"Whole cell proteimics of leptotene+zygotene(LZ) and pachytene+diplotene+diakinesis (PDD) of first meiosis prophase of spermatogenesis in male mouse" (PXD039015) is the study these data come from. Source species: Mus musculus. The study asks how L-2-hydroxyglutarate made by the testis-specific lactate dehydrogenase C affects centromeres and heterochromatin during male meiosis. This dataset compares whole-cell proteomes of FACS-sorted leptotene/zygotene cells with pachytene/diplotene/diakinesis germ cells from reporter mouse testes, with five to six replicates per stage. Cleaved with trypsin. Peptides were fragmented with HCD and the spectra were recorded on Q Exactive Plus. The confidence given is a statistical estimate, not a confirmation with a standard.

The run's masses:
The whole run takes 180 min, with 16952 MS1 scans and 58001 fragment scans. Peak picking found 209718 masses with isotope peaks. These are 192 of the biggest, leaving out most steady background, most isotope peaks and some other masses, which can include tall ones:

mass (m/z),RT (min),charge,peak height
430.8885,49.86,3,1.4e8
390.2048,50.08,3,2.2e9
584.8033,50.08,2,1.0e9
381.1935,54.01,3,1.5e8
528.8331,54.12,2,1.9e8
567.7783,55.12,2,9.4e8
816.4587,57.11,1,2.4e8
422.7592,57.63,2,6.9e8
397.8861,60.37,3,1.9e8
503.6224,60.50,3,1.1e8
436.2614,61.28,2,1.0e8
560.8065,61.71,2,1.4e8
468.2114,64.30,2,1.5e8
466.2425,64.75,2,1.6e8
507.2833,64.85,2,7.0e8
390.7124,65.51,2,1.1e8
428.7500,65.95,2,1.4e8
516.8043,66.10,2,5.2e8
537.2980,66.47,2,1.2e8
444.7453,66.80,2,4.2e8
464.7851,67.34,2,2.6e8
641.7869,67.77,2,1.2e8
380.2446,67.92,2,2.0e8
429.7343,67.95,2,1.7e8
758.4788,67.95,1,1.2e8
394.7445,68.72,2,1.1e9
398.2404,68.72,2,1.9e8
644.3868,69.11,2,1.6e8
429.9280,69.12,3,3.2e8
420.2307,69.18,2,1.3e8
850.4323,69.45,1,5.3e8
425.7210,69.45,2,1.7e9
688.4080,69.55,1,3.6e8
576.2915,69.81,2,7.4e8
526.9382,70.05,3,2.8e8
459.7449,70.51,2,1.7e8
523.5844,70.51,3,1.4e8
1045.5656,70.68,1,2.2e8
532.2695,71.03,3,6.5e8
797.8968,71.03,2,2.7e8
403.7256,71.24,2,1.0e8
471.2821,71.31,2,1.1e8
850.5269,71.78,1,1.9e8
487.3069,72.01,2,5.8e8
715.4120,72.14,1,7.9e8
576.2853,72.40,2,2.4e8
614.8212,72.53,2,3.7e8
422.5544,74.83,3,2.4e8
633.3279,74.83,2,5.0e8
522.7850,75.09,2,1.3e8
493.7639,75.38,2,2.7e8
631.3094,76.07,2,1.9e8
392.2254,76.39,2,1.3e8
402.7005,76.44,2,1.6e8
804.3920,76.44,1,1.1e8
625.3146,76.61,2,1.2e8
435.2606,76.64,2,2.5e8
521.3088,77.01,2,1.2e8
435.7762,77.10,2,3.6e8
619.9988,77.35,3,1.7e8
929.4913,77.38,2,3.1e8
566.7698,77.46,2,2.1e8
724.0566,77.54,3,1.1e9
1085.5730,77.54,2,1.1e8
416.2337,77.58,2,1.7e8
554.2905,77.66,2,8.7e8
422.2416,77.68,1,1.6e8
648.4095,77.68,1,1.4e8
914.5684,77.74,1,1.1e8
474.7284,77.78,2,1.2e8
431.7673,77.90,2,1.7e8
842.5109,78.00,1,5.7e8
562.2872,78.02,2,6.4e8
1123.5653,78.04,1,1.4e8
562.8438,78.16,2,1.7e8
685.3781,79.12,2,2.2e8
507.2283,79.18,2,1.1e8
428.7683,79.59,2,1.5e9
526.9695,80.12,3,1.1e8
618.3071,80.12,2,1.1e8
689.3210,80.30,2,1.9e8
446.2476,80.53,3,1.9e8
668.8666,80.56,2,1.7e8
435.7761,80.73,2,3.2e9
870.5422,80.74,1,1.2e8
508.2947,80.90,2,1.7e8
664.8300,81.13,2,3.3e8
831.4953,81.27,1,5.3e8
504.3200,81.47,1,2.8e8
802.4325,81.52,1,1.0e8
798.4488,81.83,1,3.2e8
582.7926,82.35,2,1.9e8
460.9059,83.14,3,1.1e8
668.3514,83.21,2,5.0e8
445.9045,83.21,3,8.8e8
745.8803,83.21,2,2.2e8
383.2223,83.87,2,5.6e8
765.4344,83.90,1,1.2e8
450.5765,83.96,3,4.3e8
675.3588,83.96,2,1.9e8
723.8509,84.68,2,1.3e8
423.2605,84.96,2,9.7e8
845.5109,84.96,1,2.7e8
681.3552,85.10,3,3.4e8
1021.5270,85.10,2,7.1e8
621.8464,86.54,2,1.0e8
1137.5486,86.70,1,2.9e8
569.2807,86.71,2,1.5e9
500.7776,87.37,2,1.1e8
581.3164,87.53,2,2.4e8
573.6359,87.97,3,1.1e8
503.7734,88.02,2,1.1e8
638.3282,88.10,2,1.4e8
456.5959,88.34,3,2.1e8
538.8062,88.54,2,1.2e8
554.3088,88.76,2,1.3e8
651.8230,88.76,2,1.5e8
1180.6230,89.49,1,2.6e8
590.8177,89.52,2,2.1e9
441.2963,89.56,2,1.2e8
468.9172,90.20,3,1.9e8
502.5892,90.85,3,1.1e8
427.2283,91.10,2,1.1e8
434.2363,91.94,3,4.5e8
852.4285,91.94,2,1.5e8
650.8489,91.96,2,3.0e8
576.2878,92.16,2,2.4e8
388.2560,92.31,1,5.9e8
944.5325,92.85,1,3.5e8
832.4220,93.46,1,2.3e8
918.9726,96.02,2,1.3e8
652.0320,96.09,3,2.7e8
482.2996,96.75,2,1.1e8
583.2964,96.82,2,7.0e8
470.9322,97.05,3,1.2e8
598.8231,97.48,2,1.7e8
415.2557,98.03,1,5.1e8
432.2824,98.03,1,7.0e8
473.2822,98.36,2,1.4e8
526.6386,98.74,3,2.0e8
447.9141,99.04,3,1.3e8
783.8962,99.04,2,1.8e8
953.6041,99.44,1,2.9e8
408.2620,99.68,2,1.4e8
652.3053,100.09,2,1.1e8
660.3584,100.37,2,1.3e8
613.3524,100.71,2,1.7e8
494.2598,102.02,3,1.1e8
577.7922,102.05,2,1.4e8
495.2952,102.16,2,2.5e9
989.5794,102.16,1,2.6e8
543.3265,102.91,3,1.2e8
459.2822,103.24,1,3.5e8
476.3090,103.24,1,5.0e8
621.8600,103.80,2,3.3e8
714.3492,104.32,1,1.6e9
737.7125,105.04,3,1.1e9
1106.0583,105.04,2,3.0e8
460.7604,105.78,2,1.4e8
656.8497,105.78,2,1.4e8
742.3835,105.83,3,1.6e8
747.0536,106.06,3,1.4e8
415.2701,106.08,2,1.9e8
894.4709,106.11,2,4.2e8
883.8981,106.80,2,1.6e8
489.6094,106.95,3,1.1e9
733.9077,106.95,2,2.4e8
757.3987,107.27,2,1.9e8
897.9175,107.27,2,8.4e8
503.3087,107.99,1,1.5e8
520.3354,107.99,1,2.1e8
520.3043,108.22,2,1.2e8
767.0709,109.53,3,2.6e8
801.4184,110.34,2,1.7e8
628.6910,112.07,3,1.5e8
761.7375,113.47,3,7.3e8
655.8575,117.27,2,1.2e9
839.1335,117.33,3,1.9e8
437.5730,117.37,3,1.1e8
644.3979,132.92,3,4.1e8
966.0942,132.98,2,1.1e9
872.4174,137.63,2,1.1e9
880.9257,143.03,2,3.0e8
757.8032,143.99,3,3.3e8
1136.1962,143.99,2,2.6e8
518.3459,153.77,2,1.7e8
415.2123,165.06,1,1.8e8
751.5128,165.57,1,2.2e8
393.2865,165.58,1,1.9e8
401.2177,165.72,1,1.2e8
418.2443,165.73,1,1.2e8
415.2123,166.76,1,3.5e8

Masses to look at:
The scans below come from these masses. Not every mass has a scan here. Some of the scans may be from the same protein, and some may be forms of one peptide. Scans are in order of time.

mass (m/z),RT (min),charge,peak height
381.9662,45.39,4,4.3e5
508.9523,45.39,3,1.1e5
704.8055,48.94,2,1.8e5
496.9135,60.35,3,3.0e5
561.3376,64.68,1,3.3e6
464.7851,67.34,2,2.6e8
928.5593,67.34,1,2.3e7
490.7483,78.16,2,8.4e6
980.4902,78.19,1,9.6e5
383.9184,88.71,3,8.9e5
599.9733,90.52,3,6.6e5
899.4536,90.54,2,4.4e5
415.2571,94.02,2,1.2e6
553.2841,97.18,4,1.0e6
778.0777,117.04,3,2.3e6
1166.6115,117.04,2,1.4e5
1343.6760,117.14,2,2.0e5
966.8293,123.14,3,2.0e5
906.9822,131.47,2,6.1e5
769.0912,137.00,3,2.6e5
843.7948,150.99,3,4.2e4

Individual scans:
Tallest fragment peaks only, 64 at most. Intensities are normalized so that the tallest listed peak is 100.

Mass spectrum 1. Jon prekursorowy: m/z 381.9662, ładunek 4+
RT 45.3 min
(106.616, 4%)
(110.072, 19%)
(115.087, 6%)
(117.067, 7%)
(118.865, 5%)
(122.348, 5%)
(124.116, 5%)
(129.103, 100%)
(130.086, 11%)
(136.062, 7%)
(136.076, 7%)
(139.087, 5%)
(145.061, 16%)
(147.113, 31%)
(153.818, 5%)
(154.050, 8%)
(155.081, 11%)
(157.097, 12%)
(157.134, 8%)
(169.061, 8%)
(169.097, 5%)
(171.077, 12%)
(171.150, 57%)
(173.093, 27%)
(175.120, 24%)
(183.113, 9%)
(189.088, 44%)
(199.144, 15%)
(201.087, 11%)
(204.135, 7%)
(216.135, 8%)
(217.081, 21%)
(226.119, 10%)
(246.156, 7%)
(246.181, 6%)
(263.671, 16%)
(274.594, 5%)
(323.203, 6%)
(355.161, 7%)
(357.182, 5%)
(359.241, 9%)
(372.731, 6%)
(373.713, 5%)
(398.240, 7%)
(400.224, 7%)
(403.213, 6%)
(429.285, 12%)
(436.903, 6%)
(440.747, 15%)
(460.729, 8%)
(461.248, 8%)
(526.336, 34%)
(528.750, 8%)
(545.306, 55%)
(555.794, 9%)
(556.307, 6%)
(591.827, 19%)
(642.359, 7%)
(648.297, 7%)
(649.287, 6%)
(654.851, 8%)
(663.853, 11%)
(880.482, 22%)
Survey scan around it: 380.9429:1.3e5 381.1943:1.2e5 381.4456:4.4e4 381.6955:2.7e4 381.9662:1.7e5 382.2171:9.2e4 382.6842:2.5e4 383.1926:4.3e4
Sequences that fit: {"VVGSSSKPQEPPKGK": "almost certain"}
Source protein: DNA repair protein XRCC1 (Xrcc1, Q60596)
Peak assignments:
147.113	y1+
204.135	y2+
429.285	y4+
526.336	y5+
263.671	y5++
880.482	y8+
440.747	y8++
591.827	y11++
663.853	y13++
199.144	b2+
129.103	y1-H2O+
130.086	y1-NH3+
654.851	y13-H2O++
171.150	a2+
355.161	int. PQE

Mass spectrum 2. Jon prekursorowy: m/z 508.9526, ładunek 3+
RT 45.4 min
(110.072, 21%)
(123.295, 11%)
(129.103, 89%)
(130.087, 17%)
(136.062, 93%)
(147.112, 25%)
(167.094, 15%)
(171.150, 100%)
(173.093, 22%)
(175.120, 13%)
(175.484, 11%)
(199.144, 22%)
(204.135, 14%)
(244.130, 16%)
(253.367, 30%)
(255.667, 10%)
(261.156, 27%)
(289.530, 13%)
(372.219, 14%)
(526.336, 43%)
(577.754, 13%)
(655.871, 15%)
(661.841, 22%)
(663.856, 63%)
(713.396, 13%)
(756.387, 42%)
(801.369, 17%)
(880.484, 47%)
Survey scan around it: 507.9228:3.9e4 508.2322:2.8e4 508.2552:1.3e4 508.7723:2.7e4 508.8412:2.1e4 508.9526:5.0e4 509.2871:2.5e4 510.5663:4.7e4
Same neutral mass as scan 1, in a different charge state and at about the same time. The peaks in common include that scan's b2+, y1+, y2+, y5+, y8+ and y13++.
Sequences that fit: {"VVGSSSKPQEPPKGK": "highly likely"}
Source protein: DNA repair protein XRCC1 (Xrcc1, Q60596)
Peak assignments:
147.112	y1+
204.135	y2+
526.336	y5+
880.484	y8+
663.856	y13++
713.396	y14++
199.144	b2+
129.103	y1-H2O+
130.087	y1-NH3+
171.150	a2+
244.130	int. VGS

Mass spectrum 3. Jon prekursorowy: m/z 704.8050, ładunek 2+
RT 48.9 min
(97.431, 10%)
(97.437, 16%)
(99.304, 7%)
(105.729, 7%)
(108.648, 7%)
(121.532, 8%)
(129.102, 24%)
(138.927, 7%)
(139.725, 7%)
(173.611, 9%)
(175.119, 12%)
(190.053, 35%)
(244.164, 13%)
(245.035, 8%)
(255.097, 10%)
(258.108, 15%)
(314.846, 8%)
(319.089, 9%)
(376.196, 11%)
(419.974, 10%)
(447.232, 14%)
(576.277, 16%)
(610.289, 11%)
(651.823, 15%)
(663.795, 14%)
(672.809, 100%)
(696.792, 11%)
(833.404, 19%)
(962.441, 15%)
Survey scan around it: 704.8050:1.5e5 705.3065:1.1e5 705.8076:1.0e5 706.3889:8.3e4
Sequences that fit: {"(+42.01)-M(+15.99)EQEKEEANSR": "almost certain"}
Source protein: RNA exonuclease 5 (Rexo5, A0A1Z1GHX5)
Peak assignments:
175.119	y1+
376.196	y3+
447.232	y4+
576.277	y5+
833.404	y7+
962.441	y8+
610.289	y10++
190.053	b1+
255.097	b2-CH4SO+
672.809	prec-CH4SO++

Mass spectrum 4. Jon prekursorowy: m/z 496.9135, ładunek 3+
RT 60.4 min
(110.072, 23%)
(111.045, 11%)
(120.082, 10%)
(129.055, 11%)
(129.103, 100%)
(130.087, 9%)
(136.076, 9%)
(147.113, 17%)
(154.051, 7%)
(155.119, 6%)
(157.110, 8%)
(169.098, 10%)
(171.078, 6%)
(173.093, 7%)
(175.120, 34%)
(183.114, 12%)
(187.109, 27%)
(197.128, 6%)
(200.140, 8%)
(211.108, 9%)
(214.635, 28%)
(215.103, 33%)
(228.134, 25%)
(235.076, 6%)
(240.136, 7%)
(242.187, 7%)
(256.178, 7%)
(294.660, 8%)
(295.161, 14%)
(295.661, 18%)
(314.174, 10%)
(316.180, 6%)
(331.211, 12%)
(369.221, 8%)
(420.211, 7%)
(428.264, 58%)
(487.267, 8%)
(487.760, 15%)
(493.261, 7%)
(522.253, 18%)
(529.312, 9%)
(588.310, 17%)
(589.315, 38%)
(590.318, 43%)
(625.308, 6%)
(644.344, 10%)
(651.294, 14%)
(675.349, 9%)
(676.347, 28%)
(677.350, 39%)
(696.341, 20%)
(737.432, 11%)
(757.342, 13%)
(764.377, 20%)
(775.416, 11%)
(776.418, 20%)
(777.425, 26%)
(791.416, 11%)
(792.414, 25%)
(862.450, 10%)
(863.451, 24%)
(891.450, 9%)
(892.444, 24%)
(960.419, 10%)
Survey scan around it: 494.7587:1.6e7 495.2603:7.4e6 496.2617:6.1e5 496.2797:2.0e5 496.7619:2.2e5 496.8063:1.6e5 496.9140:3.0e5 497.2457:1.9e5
Sequences that fit: {"IKEEEESDTPGVR": "almost certain"}
Source protein: RNA exonuclease 5 (Rexo5, A0A1Z1GHX5)
Peak assignments:
175.120	y1+
331.211	y3+
428.264	y4+
214.635	y4++
529.312	y5+
644.344	y6+
242.187	b2+
960.419	b8+
157.110	y1-H2O+
256.178	y2-H2O+

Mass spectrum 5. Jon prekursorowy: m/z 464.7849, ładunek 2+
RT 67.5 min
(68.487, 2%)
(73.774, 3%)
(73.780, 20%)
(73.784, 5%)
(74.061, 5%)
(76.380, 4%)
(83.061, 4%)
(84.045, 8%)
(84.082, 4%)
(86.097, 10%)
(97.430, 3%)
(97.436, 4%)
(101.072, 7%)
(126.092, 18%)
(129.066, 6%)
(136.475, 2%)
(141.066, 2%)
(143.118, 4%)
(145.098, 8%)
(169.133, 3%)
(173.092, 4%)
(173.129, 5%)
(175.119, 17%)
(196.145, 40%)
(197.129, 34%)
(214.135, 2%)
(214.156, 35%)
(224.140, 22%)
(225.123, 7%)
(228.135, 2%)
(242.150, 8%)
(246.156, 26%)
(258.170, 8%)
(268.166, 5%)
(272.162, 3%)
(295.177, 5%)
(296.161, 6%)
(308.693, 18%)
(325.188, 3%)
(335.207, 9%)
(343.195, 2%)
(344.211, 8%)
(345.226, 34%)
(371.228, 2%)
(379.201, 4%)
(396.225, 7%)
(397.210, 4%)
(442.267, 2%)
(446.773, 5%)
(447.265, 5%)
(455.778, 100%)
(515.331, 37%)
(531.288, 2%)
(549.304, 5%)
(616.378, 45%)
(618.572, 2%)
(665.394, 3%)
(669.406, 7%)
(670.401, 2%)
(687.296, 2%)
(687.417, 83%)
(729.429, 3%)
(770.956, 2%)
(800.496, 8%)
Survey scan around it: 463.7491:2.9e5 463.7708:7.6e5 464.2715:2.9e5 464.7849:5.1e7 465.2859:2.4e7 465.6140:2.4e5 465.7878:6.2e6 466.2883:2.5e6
Sequences that fit: {"QIALEKAR": "almost certain"}
Source protein: Guanylate-binding protein 5 (Gbp5, Q8CFB4)
Peak assignments:
175.119	y1+
246.156	y2+
616.378	y5+
308.693	y5++
687.417	y6+
344.211	y6++
800.496	y7+
242.150	b2+
669.406	y6-H2O+
335.207	y6-H2O++
224.140	b2-H2O+
225.123	b2-NH3+
295.177	b3-H2O+
296.161	b3-NH3+
665.394	b6-H2O+
101.072	a1+
214.156	a2+
455.778	prec-H2O++
371.228	int. LEK
442.267	int. ALEK
84.045	imm. E-H2O
84.082	imm. K-NH3
86.097	imm. L/I

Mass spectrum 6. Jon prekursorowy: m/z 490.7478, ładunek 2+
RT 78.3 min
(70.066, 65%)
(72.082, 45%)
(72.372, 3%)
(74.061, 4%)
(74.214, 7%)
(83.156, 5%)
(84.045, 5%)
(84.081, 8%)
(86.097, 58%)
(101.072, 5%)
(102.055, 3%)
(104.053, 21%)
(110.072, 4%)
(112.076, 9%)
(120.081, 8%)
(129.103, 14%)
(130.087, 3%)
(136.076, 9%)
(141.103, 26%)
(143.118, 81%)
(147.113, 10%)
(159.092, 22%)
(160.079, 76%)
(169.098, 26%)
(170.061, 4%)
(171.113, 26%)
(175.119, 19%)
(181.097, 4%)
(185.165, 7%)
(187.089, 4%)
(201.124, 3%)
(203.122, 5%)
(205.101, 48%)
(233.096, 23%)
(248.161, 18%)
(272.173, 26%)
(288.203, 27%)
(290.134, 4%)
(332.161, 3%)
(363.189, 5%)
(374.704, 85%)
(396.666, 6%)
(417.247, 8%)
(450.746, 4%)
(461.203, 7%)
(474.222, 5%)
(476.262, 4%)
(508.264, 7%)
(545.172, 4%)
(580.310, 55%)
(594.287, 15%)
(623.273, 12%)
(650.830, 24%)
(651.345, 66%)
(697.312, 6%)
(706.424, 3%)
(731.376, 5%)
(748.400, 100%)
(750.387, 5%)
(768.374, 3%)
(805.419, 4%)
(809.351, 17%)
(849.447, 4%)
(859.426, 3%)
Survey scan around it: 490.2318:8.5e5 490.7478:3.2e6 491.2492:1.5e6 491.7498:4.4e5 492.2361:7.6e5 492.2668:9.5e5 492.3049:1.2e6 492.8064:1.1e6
Sequences that fit: {"MTPAYEIR": "almost certain"}
Source protein: ATP-dependent RNA helicase A (Dhx9, O70133)
Peak assignments:
175.119	y1+
288.203	y2+
417.247	y3+
580.310	y4+
651.345	y5+
748.400	y6+
374.704	y6++
849.447	y7+
233.096	b2+
731.376	y6-NH3+
205.101	a2+
141.103	int. PA-CO
169.098	int. PA
332.161	int. PAY
461.203	int. PAYE
70.066	imm. P
74.061	imm. T
84.045	imm. E-H2O
86.097	imm. L/I
102.055	imm. E
104.053	imm. M
136.076	imm. Y

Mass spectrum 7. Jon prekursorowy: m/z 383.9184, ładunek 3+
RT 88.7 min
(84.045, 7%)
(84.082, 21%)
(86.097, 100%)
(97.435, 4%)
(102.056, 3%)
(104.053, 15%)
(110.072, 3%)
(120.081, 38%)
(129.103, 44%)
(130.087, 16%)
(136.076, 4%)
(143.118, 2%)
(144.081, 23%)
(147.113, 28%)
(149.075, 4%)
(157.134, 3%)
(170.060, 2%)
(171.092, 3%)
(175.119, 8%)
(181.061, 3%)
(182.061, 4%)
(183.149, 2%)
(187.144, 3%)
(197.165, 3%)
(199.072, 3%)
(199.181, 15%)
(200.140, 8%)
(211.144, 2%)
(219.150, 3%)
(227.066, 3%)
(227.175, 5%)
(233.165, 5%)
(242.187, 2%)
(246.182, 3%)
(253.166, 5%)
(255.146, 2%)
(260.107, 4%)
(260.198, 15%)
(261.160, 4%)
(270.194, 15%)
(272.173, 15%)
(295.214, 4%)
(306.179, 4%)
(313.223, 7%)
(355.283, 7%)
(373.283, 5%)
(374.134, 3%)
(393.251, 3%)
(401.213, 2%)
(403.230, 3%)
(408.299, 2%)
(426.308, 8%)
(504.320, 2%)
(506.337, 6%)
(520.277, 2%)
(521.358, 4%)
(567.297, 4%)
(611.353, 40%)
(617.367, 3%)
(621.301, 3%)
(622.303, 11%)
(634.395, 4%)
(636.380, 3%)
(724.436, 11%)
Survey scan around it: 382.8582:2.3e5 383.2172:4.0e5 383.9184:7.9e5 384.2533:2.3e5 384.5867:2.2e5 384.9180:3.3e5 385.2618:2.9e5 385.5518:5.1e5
Sequences that fit: {"ILAKLPIEPR": "almost certain"}
Source protein: ATP-dependent RNA helicase A (Dhx9, O70133)
Peak assignments:
175.119	y1+
272.173	y2+
401.213	y3+
611.353	y5+
306.179	y5++
724.436	y6+
227.175	b2+
426.308	b4+
255.146	y2-NH3+
408.299	b4-H2O+
199.181	a2+
313.223	int. LAK
84.045	imm. E-H2O
84.082	imm. K-NH3
86.097	imm. L/I
102.056	imm. E

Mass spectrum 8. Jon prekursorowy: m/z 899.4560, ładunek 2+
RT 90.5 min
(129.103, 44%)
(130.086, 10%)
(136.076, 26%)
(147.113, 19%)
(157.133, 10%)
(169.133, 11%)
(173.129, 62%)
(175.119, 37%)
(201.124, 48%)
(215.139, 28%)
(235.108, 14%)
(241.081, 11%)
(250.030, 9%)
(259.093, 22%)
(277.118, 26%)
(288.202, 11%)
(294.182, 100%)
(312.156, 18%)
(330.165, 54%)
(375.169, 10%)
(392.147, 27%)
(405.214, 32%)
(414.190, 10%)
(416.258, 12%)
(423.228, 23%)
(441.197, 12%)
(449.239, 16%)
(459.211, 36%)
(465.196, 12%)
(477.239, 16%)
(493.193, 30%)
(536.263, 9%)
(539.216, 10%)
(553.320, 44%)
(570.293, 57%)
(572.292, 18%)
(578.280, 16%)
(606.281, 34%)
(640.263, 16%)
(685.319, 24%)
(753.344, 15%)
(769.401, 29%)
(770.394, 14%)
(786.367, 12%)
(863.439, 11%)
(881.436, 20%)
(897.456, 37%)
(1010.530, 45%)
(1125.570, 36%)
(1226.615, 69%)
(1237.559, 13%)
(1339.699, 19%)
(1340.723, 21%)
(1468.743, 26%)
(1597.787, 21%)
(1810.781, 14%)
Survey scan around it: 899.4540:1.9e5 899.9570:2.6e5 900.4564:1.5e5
Sequences that fit: {"TVEELTDLQTDHQLR": "almost certain"}
Source protein: Cilia- and flagella-associated protein 418 (Cfap418, Q3UJP5)
Peak assignments:
175.119	y1+
288.202	y2+
416.258	y3+
553.320	y4+
769.401	y6+
897.456	y7+
1010.530	y8+
1125.570	y9+
1226.615	y10+
1339.699	y11+
1468.743	y12+
1597.787	y13+
201.124	b2+
330.165	b3+
459.211	b4+
572.292	b5+
312.156	b3-H2O+
441.197	b4-H2O+
173.129	a2+
215.139	int. LT
241.081	int. EE-H2O
259.093	int. EE

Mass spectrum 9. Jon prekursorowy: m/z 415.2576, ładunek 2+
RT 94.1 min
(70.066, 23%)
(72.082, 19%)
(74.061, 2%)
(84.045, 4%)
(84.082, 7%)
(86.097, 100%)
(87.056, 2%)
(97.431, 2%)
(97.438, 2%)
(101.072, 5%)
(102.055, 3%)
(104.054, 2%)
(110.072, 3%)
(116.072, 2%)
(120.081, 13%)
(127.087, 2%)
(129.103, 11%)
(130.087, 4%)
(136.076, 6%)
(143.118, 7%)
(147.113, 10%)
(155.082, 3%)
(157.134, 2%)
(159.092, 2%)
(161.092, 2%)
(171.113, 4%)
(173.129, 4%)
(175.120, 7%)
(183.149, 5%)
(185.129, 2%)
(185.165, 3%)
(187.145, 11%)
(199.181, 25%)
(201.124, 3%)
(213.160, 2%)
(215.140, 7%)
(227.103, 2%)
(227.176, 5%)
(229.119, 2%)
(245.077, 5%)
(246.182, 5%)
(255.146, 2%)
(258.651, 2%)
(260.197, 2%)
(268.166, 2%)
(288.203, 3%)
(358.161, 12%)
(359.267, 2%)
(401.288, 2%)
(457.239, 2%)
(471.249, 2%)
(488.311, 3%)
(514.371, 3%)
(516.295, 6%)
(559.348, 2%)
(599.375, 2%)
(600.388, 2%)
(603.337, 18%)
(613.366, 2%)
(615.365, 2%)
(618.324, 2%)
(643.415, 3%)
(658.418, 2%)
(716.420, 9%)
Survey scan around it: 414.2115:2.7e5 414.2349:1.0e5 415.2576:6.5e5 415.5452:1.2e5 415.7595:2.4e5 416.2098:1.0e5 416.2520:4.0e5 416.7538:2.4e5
Sequences that fit: {"LLDELVK": "about even", "LIDELVK": "about even"}
Source protein: RNA exonuclease 5 (Rexo5, A0A1Z1GHX5)
Peak assignments (top candidate):
147.113	y1+
246.182	y2+
359.267	y3+
488.311	y4+
603.337	y5+
716.420	y6+
227.176	b2+
471.249	b4+
129.103	y1-H2O+
130.087	y1-NH3+
199.181	a2+
185.165	int. LV-CO
201.124	int. LD-CO
213.160	int. LV
229.119	int. LD
245.077	int. DE
358.161	int. LDE
72.082	imm. V
84.045	imm. E-H2O
84.082	imm. K-NH3
86.097	imm. L/I
102.055	imm. E

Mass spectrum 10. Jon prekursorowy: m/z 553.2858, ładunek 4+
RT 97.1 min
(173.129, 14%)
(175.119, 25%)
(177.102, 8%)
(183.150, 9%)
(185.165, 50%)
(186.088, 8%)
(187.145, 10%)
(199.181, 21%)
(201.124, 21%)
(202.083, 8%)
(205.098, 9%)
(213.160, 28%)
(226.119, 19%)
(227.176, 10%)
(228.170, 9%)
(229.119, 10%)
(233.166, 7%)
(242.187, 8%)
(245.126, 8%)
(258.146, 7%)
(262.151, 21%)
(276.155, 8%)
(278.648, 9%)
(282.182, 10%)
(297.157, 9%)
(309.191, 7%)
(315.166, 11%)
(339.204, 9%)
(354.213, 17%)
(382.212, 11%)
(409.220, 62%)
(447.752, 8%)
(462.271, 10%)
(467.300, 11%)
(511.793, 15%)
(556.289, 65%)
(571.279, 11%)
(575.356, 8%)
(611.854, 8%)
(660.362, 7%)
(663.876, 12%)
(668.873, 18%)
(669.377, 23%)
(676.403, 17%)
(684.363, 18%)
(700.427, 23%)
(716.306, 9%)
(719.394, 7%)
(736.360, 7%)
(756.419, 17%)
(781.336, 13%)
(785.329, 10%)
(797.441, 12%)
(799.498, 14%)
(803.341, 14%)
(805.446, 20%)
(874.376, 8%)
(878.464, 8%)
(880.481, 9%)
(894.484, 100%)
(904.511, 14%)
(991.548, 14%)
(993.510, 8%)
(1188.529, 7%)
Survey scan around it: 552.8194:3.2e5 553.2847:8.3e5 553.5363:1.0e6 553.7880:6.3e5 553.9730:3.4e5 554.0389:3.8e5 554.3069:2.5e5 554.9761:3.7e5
Sequences that fit: {"VKEEDDSANSLKPGALFFSR": "almost certain"}
Source protein: DNA repair protein XRCC1 (Xrcc1, Q60596)
Peak assignments:
175.119	y1+
262.151	y2+
409.220	y3+
556.289	y4+
278.648	y4++
669.377	y5+
797.441	y7+
894.484	y8+
447.752	y8++
511.793	y9++
611.854	y11++
668.873	y12++
228.170	b2+
716.306	b6+
803.341	b7+
874.376	b8+
1188.529	b11+
245.126	y2-NH3+
660.362	y12-NH3++
339.204	b3-H2O+
785.329	b7-H2O+
173.129	int. SL-CO
186.088	int. AN
201.124	int. SL
202.083	int. NS
226.119	int. PGA
242.187	int. LK
258.146	int. KE
297.157	int. NSL-H2O
315.166	int. NSL
354.213	int. KPGA

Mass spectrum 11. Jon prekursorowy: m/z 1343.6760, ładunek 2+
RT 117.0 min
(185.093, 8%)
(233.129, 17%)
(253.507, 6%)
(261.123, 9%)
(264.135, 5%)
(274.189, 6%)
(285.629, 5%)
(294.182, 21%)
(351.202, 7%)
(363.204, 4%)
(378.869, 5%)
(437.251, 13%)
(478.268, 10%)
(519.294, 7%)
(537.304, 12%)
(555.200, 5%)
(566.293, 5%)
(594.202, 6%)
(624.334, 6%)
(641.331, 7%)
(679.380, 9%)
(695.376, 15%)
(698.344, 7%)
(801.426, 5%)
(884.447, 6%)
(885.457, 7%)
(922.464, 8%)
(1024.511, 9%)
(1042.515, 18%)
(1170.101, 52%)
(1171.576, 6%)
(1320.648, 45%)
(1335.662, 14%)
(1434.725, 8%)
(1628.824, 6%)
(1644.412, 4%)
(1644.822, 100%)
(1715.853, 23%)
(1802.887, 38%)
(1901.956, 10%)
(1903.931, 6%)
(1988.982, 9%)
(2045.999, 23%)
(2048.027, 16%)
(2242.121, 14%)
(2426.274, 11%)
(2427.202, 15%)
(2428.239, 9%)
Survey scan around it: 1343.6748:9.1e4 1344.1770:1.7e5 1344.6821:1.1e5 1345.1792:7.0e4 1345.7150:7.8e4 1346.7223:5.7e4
Sequences that fit: {"YPSPPVGSVSAPNLPTAEENLEYVR": "almost certain"}
Source protein: Crk-like protein (Crkl, P47941)
Peak assignments:
274.189	y2+
437.251	y3+
566.293	y4+
679.380	y5+
922.464	y7+
1320.648	y11+
1644.822	y14+
1715.853	y15+
1802.887	y16+
1901.956	y17+
1988.982	y18+
2045.999	y19+
2242.121	y21+
1170.101	y22++
261.123	b2+
641.331	b6+
698.344	b7+
884.447	b9+
1042.515	b11+
1024.511	b11-H2O+
233.129	a2+
185.093	int. PS
294.182	int. PPV
351.202	int. PPVG
478.268	int. PSPPV
537.304	int. PPVGSV

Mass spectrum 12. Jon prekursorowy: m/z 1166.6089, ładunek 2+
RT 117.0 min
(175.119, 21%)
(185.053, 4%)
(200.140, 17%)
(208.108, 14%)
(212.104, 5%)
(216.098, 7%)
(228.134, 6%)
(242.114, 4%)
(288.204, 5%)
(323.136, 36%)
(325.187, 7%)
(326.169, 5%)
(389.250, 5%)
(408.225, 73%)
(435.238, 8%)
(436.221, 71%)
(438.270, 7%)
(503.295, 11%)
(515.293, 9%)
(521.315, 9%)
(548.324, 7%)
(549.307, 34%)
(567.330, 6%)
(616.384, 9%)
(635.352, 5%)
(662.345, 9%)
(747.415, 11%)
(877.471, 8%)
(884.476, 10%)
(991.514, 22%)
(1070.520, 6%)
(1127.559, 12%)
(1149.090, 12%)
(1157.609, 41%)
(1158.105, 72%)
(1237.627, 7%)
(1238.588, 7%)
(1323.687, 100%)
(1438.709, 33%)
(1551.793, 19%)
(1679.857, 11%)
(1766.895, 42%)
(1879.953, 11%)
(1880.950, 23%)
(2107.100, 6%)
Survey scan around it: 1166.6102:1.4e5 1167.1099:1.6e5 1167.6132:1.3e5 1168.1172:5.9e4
Sequences that fit: {"QPNIISQLDPVNEHMLNTIR": "almost certain"}
Source protein: ATP-dependent RNA helicase A (Dhx9, O70133)
Peak assignments:
175.119	y1+
288.204	y2+
389.250	y3+
503.295	y4+
616.384	y5+
747.415	y6+
884.476	y7+
1127.559	y9+
1323.687	y11+
662.345	y11++
1438.709	y12+
1551.793	y13+
1679.857	y14+
1766.895	y15+
1879.953	y16+
2107.100	y18+
208.108	b2-H2O+
323.136	b3-NH3+
435.238	b4-H2O+
436.221	b4-NH3+
548.324	b5-H2O+
549.307	b5-NH3+
635.352	b6-H2O+
877.471	b8-NH3+
991.514	b9-H2O+
1157.609	prec-H2O++
1158.105	prec-NH3++
200.140	int. NI-CO
212.104	int. PN
216.098	int. SQ
228.134	int. NI
325.187	int. PNI
326.169	int. LDP
438.270	int. PNII
1880.950	y16+ 13C

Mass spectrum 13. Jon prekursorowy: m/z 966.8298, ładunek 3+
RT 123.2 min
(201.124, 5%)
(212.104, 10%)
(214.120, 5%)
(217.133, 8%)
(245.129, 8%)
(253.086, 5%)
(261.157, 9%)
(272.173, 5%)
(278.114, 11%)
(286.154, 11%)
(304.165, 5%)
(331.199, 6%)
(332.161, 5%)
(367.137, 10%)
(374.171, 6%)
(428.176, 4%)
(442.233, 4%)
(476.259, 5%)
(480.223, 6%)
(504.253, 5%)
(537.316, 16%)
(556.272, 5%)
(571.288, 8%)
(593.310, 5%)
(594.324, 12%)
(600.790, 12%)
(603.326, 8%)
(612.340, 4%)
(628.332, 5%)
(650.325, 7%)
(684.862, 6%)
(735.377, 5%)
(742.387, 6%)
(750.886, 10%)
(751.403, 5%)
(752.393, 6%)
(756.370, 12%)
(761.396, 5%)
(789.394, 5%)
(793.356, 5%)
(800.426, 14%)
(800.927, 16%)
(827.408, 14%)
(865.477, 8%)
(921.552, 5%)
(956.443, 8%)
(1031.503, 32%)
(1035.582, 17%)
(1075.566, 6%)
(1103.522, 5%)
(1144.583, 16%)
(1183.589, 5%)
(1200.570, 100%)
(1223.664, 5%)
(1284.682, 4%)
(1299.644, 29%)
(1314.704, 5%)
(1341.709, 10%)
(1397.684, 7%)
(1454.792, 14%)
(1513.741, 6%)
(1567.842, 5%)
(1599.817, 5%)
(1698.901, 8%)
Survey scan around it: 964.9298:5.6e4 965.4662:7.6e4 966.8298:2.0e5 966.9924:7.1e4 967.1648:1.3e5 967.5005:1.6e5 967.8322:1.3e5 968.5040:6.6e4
Sequences that fit: {"NPTDKPVIGISTYNVVPFEAGQYFNK": "almost certain"}
Source protein: Cytochrome c oxidase assembly protein COX11, mitochondrial (Cox11, Q6P8I6)
Peak assignments:
261.157	y2+
571.288	y4+
756.370	y6+
827.408	y7+
956.443	y8+
1103.522	y9+
1200.570	y10+
600.790	y10++
1299.644	y11+
650.325	y11++
212.104	b2+
428.176	b4+
556.272	b5+
752.393	b7+
865.477	b8+
1035.582	b10+
1223.664	b12+
612.340	b12++
750.886	b14++
1599.817	b15+
800.426	b15++
1698.901	b16+
1284.682	y23-H2O++
735.377	b7-NH3+
603.326	b12-H2O++
684.862	b13-H2O++
742.387	b14-NH3++
201.124	int. IS
214.120	int. NV
217.133	int. PF-CO
245.129	int. PF
278.114	int. YN
374.171	int. PFE
442.233	int. PTDK
800.927	b15++ 13C
Looks chimeric with: DNHLLGTFDLTGIPPAPR/2 at m/z 967.51, with y2+ 272.173, b3+ 367.137, b4+ 480.223, y5+ 537.316, y9+ 921.552, y13+ 1341.709

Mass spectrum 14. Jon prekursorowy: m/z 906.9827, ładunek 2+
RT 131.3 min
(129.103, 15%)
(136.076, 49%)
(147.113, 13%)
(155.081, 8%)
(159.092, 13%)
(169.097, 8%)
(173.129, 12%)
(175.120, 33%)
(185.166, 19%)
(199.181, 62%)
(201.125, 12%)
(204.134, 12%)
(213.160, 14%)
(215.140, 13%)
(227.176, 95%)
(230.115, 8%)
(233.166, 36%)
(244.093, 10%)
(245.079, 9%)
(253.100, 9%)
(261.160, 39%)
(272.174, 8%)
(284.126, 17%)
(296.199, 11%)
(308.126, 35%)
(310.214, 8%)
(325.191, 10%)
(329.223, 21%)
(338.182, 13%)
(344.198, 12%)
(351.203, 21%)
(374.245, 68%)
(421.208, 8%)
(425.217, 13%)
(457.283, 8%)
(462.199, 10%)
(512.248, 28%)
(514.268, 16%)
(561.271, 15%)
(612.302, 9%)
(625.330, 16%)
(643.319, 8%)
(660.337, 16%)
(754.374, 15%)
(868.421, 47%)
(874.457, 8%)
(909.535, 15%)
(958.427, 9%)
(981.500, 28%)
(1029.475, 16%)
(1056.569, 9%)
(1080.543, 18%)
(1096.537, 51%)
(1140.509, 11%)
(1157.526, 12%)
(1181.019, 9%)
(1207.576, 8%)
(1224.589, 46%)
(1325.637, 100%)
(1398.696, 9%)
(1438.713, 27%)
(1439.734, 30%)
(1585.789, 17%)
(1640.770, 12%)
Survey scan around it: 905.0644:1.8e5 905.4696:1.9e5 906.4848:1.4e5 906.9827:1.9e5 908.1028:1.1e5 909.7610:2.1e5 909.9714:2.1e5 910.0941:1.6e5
Sequences that fit: {"LLFLTQDINELSSYR isolated at M+1": "almost certain"}
Source protein: RNA exonuclease 5 (Rexo5, A0A1Z1GHX5)
Peak assignments:
175.120	y1+
338.182	y2+
425.217	y3+
512.248	y4+
625.330	y5+
754.374	y6+
868.421	y7+
981.500	y8+
1096.537	y9+
1224.589	y10+
1325.637	y11+
1438.713	y12+
1585.789	y13+
227.176	b2+
374.245	b3+
1207.576	y10-NH3+
199.181	a2+
173.129	int. LS-CO
201.125	int. LS
215.140	int. LT
230.115	int. TQ
233.166	int. LF-CO
244.093	int. QD
261.160	int. LF
136.076	imm. Y

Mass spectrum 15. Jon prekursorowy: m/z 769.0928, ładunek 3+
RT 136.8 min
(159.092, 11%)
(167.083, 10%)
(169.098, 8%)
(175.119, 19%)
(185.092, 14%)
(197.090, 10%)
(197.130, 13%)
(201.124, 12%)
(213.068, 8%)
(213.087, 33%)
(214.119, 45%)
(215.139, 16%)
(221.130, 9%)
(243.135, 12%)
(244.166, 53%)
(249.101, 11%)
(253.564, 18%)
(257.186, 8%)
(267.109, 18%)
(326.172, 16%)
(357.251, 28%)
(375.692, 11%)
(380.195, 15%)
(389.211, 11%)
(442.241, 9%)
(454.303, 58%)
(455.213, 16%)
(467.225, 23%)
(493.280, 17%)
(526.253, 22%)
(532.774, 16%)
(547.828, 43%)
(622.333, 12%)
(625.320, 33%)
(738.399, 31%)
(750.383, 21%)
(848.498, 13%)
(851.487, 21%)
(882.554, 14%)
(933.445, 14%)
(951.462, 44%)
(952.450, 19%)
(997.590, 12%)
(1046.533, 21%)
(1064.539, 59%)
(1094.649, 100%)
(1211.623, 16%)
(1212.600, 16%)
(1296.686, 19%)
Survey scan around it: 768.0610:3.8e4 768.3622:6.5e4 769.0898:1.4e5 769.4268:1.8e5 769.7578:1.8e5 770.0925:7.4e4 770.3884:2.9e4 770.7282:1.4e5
Sequences that fit: {"EHLLEQSNLFPDLEAVILPK": "almost certain"}
Source protein: RNA exonuclease 5 (Rexo5, A0A1Z1GHX5)
Peak assignments:
244.166	y2+
357.251	y3+
997.590	y9+
1094.649	y10+
547.828	y10++
267.109	b2+
380.195	b3+
493.280	b4+
750.383	b6+
375.692	b6++
951.462	b8+
1064.539	b9+
532.774	b9++
1211.623	b10+
249.101	b2-H2O+
933.445	b8-H2O+
467.225	b8-H2O++
1046.533	b9-H2O+
185.092	int. PD-CO
213.087	int. PD
215.139	int. LE-CO
243.135	int. LE
326.172	int. PDL
455.213	int. PDLE
526.253	int. PDLEA
625.320	int. PDLEAV

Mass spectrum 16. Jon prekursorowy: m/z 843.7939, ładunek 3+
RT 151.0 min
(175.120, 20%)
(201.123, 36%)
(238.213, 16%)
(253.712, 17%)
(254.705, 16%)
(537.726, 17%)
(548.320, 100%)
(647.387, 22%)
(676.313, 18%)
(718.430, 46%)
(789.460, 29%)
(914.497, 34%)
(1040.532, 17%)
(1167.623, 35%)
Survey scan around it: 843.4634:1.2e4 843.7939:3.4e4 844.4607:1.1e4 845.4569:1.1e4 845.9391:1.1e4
Sequences that fit: {"TVLTYVAAAAVGMLGASYAAVPLYR isolated at M+1": "highly likely"}
Source protein: Cytochrome c oxidase assembly protein COX11, mitochondrial (Cox11, Q6P8I6)
Peak assignments:
175.120	y1+
548.320	y4+
647.387	y5+
718.430	y6+
789.460	y7+
1167.623	y11+
201.123	b2+

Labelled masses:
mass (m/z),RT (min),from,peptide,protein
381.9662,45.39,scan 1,VVGSSSKPQEPPKGK,Xrcc1
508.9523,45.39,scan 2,VVGSSSKPQEPPKGK,Xrcc1
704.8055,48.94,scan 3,(+42.01)-M(+15.99)EQEKEEANSR,Rexo5
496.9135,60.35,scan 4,IKEEEESDTPGVR,Rexo5
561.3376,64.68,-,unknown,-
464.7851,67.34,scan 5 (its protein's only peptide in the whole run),QIALEKAR,Gbp5 (rests on one peptide)
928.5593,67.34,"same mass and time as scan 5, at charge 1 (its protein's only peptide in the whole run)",QIALEKAR,Gbp5 (rests on one peptide)
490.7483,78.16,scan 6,MTPAYEIR,Dhx9
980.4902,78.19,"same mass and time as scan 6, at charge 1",MTPAYEIR,Dhx9
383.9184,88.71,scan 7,ILAKLPIEPR,Dhx9
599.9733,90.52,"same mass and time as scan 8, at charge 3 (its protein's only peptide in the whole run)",TVEELTDLQTDHQLR,Cfap418 (rests on one peptide)
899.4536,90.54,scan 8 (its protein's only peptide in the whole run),TVEELTDLQTDHQLR,Cfap418 (rests on one peptide)
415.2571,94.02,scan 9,LLDELVK (I or L uncertain),Rexo5
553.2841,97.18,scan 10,VKEEDDSANSLKPGALFFSR,Xrcc1
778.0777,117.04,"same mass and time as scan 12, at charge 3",QPNIISQLDPVNEHMLNTIR,Dhx9
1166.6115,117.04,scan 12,QPNIISQLDPVNEHMLNTIR,Dhx9
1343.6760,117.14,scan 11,YPSPPVGSVSAPNLPTAEENLEYVR,Crkl
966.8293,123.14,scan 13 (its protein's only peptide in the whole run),NPTDKPVIGISTYNVVPFEAGQYFNK,Cox11 (rests on one peptide)
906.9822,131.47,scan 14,LLFLTQDINELSSYR isolated at M+1,Rexo5
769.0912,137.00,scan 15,EHLLEQSNLFPDLEAVILPK,Rexo5
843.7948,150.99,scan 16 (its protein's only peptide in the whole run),TVLTYVAAAAVGMLGASYAAVPLYR isolated at M+1,Cox11 (rests on one peptide)

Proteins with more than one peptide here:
- Scans 1, 2 and 10: 2 peptides of DNA repair protein XRCC1 (Xrcc1, Q60596). These scans cover residues 177-196 and 233-247 of its 631 residues.
- Scans 3, 4, 9, 14 and 15: 5 peptides of RNA exonuclease 5 (Rexo5, A0A1Z1GHX5). These scans cover residues 1-11, 253-259, 353-367, 531-550 and 679-691 of its 784 residues.
- Scans 6, 7 and 12: 3 peptides of ATP-dependent RNA helicase A (Dhx9, O70133). These scans cover residues 17-24, 856-865 and 1118-1137 of its 1380 residues.
- Scans 13 and 16: 2 peptides of Cytochrome c oxidase assembly protein COX11, mitochondrial (Cox11, Q6P8I6). These scans cover residues 93-117 and 188-213 of its 275 residues.